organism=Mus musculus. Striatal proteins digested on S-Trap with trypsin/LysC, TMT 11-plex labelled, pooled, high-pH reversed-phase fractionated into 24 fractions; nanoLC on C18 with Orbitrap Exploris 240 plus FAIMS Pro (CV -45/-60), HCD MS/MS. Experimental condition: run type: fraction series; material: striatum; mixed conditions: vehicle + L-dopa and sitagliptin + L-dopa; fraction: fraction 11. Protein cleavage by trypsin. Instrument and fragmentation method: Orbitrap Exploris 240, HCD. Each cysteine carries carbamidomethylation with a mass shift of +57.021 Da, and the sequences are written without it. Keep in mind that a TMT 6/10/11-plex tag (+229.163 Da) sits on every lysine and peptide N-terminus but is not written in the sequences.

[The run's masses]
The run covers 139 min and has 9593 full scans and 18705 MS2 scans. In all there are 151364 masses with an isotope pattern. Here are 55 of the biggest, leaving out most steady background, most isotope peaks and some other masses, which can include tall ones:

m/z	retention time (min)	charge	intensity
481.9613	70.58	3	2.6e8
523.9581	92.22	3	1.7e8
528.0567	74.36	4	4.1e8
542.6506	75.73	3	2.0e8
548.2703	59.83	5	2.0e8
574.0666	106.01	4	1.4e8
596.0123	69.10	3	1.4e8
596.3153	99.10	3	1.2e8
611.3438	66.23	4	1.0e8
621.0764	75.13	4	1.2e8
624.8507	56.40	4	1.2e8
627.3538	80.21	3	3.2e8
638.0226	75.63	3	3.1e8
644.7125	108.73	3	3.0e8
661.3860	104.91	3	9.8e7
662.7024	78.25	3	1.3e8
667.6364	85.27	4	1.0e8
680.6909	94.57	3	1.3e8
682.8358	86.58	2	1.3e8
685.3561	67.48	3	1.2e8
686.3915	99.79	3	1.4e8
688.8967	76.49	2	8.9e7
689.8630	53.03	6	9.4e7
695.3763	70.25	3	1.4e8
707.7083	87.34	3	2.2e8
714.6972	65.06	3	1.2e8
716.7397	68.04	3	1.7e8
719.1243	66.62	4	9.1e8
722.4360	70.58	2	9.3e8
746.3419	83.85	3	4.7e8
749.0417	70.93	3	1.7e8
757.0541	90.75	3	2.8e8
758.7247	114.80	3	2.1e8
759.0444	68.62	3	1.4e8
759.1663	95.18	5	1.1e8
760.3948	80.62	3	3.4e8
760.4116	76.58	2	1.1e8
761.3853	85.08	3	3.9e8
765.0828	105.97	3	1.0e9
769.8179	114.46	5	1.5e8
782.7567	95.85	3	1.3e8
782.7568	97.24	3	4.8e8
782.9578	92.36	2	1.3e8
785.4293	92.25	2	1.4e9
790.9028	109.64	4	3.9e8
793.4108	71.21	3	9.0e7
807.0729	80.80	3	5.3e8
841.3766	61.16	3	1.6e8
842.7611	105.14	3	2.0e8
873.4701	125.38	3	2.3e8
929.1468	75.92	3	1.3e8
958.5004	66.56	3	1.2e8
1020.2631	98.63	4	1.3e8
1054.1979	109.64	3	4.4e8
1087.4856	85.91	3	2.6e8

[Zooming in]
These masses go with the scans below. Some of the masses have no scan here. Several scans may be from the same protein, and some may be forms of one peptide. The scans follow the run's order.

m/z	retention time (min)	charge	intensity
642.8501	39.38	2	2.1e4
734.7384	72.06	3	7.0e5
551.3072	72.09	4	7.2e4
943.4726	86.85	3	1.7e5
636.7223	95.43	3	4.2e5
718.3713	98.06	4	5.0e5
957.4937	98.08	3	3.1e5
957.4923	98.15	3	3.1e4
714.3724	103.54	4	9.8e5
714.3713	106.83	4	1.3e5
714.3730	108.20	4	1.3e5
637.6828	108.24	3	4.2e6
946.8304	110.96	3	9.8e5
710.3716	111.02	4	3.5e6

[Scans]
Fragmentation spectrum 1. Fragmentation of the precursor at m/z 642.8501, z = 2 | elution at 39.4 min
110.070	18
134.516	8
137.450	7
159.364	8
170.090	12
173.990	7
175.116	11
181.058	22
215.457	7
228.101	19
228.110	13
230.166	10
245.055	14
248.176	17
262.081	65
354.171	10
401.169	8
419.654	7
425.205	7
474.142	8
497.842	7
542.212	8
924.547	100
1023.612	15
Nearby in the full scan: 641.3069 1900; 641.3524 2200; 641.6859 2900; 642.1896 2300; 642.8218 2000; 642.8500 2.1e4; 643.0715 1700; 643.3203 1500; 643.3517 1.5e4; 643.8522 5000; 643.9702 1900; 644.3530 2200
ID: unidentified

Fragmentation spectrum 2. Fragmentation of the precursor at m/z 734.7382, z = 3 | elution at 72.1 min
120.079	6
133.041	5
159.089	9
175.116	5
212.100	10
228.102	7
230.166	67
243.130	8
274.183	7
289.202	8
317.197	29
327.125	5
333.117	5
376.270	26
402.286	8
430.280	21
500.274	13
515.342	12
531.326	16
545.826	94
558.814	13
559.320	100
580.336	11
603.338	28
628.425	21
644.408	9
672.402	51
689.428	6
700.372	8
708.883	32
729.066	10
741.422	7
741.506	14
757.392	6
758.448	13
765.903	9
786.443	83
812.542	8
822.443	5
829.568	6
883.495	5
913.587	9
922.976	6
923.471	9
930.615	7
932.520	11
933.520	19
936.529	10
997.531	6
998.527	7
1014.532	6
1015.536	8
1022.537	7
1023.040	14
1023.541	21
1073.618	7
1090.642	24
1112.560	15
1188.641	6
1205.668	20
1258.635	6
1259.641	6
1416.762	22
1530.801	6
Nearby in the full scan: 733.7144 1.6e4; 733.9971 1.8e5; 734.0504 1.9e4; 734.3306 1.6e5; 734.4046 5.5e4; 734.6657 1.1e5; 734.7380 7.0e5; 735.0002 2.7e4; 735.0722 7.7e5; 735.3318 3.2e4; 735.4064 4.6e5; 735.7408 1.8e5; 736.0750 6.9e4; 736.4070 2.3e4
ID: SLELNPNN(deam)CTALLRK
Confidence: secure, 99%
Protein: Protein SGT1 homolog (Sugt1, Q9CX34)
Fragment matches: C(cam) immonium (133.041), NP internal (212.100), whole tag (230.166), LE internal (243.130), a1 (289.202), b1 (317.197), PNN(deam) internal (327.125), CTA internal (333.117), y1 (376.270), a2 (402.286), b2 (430.280), y2-NH3 (515.342), a3 (531.326), y7++ (545.826), b3 (559.320), y8++ (603.338), y3-NH3 (628.425), a4 (644.408), b4 (672.402), y10-NH3++ (700.372), y10++ (708.883), parent-NH3+++ (729.066), y4-NH3 (741.506), y11-NH3++ (757.392), a5 (758.448), y11++ (765.903), b5 (786.443), y5-NH3 (812.542), y12++ (822.443), y5 (829.568), b6 (883.495), y6-NH3 (913.587), y6 (930.615), b7 (997.531), b7 M+1 (998.527), y7-NH3 (1073.618), y7 (1090.642), b8 (1112.560), y8-NH3 (1188.641), y8 (1205.668), y10 (1416.762), y11 (1530.801)

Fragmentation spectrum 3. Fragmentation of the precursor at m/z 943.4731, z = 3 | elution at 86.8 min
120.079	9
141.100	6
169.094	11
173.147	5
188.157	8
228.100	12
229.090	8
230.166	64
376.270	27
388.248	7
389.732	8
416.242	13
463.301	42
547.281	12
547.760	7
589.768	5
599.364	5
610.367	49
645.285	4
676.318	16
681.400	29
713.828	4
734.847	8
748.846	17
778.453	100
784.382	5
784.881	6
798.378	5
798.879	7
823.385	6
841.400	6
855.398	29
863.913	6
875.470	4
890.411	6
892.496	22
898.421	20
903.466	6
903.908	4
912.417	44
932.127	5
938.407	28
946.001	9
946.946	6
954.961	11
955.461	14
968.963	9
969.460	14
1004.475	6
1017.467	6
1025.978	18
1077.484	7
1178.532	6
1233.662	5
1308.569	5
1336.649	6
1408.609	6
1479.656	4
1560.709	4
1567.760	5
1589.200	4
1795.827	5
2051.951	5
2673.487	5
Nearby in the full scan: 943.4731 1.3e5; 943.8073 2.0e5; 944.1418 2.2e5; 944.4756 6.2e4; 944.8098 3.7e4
ID: WMEFDRTETAVNNLNPAFSK
Confidence: secure, 99%
Protein: Copine-2 (Cpne2, P59108)
Fragment matches: F immonium (120.079), PA-CO internal (141.100), PA internal (169.094), NN internal (229.090), whole tag (230.166), y1 (376.270), a1 (388.248), y5++ (389.732), b1 (416.242), y2 (463.301), b2 (547.281), b6++ (547.760), b7-NH3++ (589.768), y3 (610.367), b3 (676.318), y4 (681.400), b10++ (748.846), y5 (778.453), b11++ (798.378), b11++ M+1 (798.879), b4 (823.385), b12++ (855.398), y6-NH3 (875.470), y6 (892.496), b13-NH3++ (903.908), b13++ (912.417), b5 (938.407), y15++ (946.001), b14++ (968.963), b14++ M+1 (969.460), b15-NH3++ (1017.467), b15++ (1025.978), b6-NH3 (1077.484), b7-NH3 (1178.532), y9 (1233.662), b9-NH3 (1408.609), b10-NH3 (1479.656)

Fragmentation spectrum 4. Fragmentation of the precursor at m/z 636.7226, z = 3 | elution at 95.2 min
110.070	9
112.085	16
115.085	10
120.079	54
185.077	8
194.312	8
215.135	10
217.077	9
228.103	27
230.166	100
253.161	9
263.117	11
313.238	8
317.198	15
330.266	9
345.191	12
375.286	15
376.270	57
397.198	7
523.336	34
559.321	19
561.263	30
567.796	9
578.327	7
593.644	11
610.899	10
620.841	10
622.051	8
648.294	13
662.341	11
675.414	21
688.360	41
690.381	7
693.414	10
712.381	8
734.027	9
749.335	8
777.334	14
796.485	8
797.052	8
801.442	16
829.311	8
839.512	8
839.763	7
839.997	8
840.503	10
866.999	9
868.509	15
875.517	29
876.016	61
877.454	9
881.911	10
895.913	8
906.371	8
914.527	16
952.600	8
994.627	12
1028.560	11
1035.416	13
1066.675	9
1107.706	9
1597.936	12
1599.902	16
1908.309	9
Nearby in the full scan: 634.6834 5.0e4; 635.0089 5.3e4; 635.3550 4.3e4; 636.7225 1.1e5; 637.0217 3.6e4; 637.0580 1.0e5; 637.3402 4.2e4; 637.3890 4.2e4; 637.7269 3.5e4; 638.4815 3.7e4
ID: SLEELLNKFK
Confidence: secure, 99%
Protein: Exocyst complex component 2 (Exoc2, Q9D4H1)
Fragment matches: F immonium (120.079), whole tag (230.166), b1 (317.198), y1 (376.270), y2 (523.336), b3 (559.321), y6++ (610.899), y7++ (675.414), b4 (688.360), b8++ (693.414), y9++ (796.485), b5 (801.442), b6 (914.527), y4 (994.627), b7 (1028.560), y5 (1107.706)

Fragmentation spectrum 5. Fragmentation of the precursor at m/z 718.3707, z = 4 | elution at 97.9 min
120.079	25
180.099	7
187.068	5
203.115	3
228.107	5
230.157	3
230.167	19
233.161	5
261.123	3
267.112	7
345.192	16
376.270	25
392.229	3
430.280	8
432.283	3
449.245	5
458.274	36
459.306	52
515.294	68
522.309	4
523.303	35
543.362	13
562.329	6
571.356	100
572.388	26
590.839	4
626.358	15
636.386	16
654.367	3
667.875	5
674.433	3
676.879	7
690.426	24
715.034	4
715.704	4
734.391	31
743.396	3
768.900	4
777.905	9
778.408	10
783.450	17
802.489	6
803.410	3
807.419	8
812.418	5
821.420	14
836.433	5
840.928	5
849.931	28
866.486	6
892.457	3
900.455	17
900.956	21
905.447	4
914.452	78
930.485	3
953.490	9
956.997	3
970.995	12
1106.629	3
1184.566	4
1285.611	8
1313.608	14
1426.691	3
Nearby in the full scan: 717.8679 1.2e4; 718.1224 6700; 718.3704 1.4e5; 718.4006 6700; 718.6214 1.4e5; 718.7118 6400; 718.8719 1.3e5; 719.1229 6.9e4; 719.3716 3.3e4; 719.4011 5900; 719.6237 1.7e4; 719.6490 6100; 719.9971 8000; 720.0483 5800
ID: GLDPERIIGATDSSGELM(ox)FLM(ox)K
Confidence: secure, 99%
Protein: Chromobox protein homolog 3 (Cbx3, P23198)
Fragment matches: F immonium (120.079), GE internal (187.068), whole tag (230.167), LM(ox) internal (261.123), y1 (376.270), y4++ (392.229), b6++ (449.245), y2-CH4SO (459.306), b3 (515.294), y2 (523.303), b8++ (562.329), y3-CH4SO (572.388), b9++ (590.839), b10++ (626.358), y3 (636.386), b11-H2O++ (667.875), b11++ (676.879), b12++ (734.391), b13-H2O++ (768.900), b13++ (777.905), b13++ M+1 (778.408), y4 (783.450), b14-H2O++ (812.418), b14++ (821.420), b15-H2O++ (840.928), b15++ (849.931), y5-CH4SO (866.486), b16-H2O++ (905.447), b16++ (914.452), y5 (930.485), b17++ (970.995), b8-NH3 (1106.629)

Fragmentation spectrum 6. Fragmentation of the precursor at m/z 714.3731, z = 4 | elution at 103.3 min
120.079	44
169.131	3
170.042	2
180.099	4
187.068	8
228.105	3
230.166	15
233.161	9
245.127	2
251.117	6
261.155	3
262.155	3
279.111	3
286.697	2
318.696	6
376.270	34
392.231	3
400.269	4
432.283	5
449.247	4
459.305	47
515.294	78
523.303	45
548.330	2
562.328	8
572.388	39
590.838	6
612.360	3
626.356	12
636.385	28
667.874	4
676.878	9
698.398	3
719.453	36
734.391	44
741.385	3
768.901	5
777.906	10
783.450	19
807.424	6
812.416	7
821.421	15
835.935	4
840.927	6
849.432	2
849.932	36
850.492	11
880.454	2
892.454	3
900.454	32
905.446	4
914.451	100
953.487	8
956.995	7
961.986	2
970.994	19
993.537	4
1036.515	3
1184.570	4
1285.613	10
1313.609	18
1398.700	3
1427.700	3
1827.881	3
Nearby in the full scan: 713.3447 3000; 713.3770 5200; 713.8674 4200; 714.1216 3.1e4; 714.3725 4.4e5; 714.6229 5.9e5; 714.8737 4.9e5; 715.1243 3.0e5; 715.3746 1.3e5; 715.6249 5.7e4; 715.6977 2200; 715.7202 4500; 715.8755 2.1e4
Against scan 5, the neutral mass is about 15.99 Da lighter. The peaks in common include that scan's b15++, b16++, b17++, y1, y2, y3, y4 and y4++.
ID: GLDPERIIGATDSSGELMFLM(ox)K
Confidence: secure, 99%
Protein: Chromobox protein homolog 3 (Cbx3, P23198)
Fragment matches: F immonium (120.079), GE internal (187.068), whole tag (230.166), FL-CO internal (233.161), LM internal (245.127), MF-CO internal (251.117), FL internal (261.155), y2++ (262.155), MF internal (279.111), y3-CH4SO++ (286.697), y3++ (318.696), y1 (376.270), y4++ (392.231), b2 (400.269), b6++ (449.247), y2-CH4SO (459.305), b3 (515.294), y2 (523.303), b8++ (562.328), y3-CH4SO (572.388), b9++ (590.838), b10++ (626.356), y3 (636.385), b11-H2O++ (667.874), b11++ (676.878), y4-CH4SO (719.453), b12++ (734.391), b5 (741.385), b13-H2O++ (768.901), b13++ (777.906), y4 (783.450), b14-H2O++ (812.416), b14++ (821.421), b15-H2O++ (840.927), b15++ (849.932), y5-CH4SO (850.492), b6-NH3 (880.454), b16-H2O++ (905.446), b16++ (914.451), b17-H2O++ (961.986), b17++ (970.994), b7-NH3 (993.537), b18++ (1036.515), y15-NH3 (1827.881)

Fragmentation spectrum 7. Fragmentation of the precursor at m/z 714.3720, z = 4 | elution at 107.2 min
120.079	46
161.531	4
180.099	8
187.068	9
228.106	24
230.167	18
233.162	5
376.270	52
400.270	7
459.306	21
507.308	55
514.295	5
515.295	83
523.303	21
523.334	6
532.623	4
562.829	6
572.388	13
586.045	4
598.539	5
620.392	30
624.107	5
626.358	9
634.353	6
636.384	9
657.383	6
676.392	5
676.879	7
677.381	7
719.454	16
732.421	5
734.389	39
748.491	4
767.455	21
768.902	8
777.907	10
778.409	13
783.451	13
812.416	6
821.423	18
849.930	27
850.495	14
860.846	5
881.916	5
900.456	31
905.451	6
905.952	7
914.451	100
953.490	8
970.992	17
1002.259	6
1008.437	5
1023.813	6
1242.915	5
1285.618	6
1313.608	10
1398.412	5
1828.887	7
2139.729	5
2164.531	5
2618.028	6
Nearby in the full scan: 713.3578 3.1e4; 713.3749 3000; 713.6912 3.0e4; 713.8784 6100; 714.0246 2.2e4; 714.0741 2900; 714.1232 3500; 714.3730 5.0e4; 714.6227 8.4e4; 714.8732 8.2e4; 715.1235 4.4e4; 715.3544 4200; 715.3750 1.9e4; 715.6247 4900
Same precursor as scan 6, but 4 min later. A modification may sit on another residue here, which would move the fragments between the two sites. Recurring here: scan 6's b11++, b12++, b13++, b14++, b15++, b16++, b17++ and y1.
ID: GLDPERIIGATDSSGELM(ox)FLMK
Confidence: probable, 90%
Next best: GLDPERIIGATDSSGELMFLM(ox)K - outside chance, 10%
These differ only in where the modification sits.
Protein: Chromobox protein homolog 3 (Cbx3, P23198)
Fragment matches, taking the likeliest candidate: F immonium (120.079), GE internal (187.068), whole tag (230.167), y1 (376.270), b2 (400.270), y2 (507.308), b3 (515.295), y3 (620.392), b10++ (626.358), b11++ (676.879), b11++ M+1 (677.381), b12++ (734.389), y4 (767.455), b13-H2O++ (768.902), b13++ (777.907), b13++ M+1 (778.409), b14-H2O++ (812.416), b14++ (821.423), b15++ (849.930), y5-CH4SO (850.495), b16-H2O++ (905.451), b16-H2O++ M+1 (905.952), b16++ (914.451), b17++ (970.992)

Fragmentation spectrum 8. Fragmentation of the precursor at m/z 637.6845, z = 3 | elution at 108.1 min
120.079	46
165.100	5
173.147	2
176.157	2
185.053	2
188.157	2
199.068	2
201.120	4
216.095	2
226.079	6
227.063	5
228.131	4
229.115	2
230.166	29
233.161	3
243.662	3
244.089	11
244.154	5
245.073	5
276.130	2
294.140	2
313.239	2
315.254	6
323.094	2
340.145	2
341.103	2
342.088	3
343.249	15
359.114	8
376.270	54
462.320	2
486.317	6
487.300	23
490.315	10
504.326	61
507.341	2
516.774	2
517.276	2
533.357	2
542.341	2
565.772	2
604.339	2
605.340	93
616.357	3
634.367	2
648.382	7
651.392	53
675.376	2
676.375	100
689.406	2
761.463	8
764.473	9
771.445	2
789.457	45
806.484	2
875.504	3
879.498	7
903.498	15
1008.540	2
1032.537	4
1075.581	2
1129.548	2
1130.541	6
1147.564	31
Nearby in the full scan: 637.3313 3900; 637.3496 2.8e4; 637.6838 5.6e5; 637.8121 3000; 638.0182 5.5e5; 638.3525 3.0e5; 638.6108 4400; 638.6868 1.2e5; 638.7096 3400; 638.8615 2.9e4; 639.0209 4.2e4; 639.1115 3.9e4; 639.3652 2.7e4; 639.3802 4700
ID: LFDALNEDLFQK
Confidence: secure, 99%
Protein: Heat shock 70 kDa protein 13 (Hspa13, Q8BM72)
Fragment matches: F immonium (120.079), DL-CO internal (201.120), NE-CO internal (216.095), NE-H2O internal (226.079), ED-H2O internal (227.063), LN internal (228.131), DL internal (229.115), whole tag (230.166), NE internal (244.089), y2-NH3++ (244.154), ED internal (245.073), FQ internal (276.130), a1 (315.254), NED-H2O internal (341.103), b1 (343.249), NED internal (359.114), y1 (376.270), a2 (462.320), y2-H2O (486.317), y2-NH3 (487.300), b2 (490.315), y2 (504.326), b3 (605.340), y3-NH3 (634.367), a4 (648.382), y3 (651.392), b4 (676.375), a5 (761.463), y4 (764.473), b5-H2O (771.445), b5 (789.457), a6 (875.504), y5 (879.498), b6 (903.498), y6 (1008.540), b7 (1032.537), b8-H2O (1129.548), b8-NH3 (1130.541), b8 (1147.564)

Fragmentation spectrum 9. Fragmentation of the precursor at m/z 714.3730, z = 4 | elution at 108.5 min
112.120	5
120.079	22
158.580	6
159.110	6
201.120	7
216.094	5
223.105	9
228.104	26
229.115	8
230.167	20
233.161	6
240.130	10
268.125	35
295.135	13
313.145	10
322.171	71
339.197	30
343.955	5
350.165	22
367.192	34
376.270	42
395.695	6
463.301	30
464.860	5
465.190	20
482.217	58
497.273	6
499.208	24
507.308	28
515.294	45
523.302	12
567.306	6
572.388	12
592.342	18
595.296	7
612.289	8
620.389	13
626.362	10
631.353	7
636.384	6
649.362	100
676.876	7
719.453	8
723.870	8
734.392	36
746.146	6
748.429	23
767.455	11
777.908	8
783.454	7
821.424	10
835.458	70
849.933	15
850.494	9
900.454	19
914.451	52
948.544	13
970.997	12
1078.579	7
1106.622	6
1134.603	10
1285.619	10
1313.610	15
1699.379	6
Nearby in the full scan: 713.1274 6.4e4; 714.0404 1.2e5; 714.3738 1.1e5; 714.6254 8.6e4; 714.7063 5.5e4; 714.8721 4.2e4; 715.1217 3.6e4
Same precursor as scan 6, but 5 min later. A modification may sit on another residue here, which would move the fragments between the two sites. Recurring here: that scan's b11++, b12++, b13++, b14++, b15++, b16++, b17++ and y1.
ID: GLDPERIIGATDSSGELM(ox)FLMK
Confidence: probable, 90%
Next best: GLDPERIIGATDSSGELMFLM(ox)K - outside chance, 5%
These differ only in where the modification sits.
Protein: Chromobox protein homolog 3 (Cbx3, P23198)
Fragment matches, taking the likeliest candidate: F immonium (120.079), whole tag (230.167), y1 (376.270), b7-NH3++ (497.273), y2 (507.308), b3 (515.294), y3 (620.389), b10++ (626.362), b11++ (676.876), b12++ (734.392), y4 (767.455), b13++ (777.908), b14++ (821.424), b15++ (849.933), y5-CH4SO (850.494), b16++ (914.451), b17++ (970.997), b8-NH3 (1106.622)

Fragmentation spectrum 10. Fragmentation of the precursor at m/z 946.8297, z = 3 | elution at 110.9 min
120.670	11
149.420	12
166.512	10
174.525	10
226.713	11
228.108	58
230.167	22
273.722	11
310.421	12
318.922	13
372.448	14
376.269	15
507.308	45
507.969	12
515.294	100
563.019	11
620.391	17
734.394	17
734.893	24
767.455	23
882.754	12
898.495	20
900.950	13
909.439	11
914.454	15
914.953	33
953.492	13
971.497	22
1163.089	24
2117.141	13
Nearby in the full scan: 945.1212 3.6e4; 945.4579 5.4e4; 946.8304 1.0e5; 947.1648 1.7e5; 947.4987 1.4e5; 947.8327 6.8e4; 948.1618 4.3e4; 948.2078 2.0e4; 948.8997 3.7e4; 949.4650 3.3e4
Against scan 7, the neutral mass is about 15.99 Da lighter. The peaks in common include scan 7's b3, b12++, b16++, y1, y2, y3 and y4.
ID: GLDPERIIGATDSSGELMFLMK
Confidence: probable, 90%
Protein: Chromobox protein homolog 3 (Cbx3, P23198)
Fragment matches: whole tag (230.167), y1 (376.269), y2 (507.308), b3 (515.294), y3 (620.391), b12++ (734.394), b12++ M+1 (734.893), y4 (767.455), y5 (898.495), b16++ (914.454), y15++ (914.953), y16++ (971.497)

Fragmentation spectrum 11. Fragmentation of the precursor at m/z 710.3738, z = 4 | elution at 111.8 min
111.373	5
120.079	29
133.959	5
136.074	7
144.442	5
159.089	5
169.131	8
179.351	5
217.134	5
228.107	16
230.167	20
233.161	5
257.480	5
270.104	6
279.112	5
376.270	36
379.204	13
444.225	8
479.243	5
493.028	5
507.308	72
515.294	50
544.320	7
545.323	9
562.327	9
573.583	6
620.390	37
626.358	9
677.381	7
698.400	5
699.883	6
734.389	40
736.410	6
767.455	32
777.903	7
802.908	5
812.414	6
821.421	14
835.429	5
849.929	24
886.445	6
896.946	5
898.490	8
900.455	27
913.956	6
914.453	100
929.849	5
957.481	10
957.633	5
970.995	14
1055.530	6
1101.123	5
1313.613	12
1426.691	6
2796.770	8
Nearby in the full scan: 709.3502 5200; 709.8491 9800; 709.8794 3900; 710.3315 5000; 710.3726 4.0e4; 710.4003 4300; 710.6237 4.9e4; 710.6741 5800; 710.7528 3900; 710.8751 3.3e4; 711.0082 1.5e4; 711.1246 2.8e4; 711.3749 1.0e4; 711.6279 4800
The same neutral mass as scan 10, in a different charge state. The peaks in common include that scan's b3, b12++, b16++, y1, y2, y3, y4 and y5.
ID: GLDPERIIGATDSSGELMFLMK
Confidence: secure, 99%
Protein: Chromobox protein homolog 3 (Cbx3, P23198)
Fragment matches: F immonium (120.079), whole tag (230.167), MF internal (279.112), y1 (376.270), y2 (507.308), b3 (515.294), b8++ (562.327), y3 (620.390), b10++ (626.358), b12++ (734.389), y4 (767.455), b13++ (777.903), b14-H2O++ (812.414), b14++ (821.421), b15++ (849.929), y5 (898.490), b16++ (914.453), b17++ (970.995)

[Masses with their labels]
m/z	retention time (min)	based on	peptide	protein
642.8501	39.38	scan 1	unassigned	-
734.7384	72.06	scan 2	SLELNPNN(deam)CTALLRK	Sugt1
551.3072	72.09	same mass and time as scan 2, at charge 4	SLELNPNN(deam)CTALLRK	Sugt1
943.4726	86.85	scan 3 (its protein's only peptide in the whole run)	WMEFDRTETAVNNLNPAFSK	Cpne2 (rests on one peptide)
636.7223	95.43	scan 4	SLEELLNKFK	Exoc2
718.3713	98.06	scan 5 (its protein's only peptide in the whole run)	GLDPERIIGATDSSGELM(ox)FLM(ox)K	Cbx3 (rests on one peptide)
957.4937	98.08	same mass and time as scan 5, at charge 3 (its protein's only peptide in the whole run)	GLDPERIIGATDSSGELM(ox)FLM(ox)K	Cbx3 (rests on one peptide)
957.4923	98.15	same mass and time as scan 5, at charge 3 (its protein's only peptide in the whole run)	GLDPERIIGATDSSGELM(ox)FLM(ox)K	Cbx3 (rests on one peptide)
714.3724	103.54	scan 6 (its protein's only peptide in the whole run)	GLDPERIIGATDSSGELMFLM(ox)K	Cbx3 (rests on one peptide)
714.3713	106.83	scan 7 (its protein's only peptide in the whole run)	GLDPERIIGATDSSGELM(ox)FLMK (site uncertain)	Cbx3 (rests on one peptide)
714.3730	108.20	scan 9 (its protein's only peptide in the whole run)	GLDPERIIGATDSSGELM(ox)FLMK (site uncertain)	Cbx3 (rests on one peptide)
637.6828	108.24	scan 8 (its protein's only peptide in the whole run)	LFDALNEDLFQK	Hspa13 (rests on one peptide)
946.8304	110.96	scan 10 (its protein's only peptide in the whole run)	GLDPERIIGATDSSGELMFLMK	Cbx3 (rests on one peptide)
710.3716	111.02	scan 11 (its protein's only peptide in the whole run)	GLDPERIIGATDSSGELMFLMK	Cbx3 (rests on one peptide)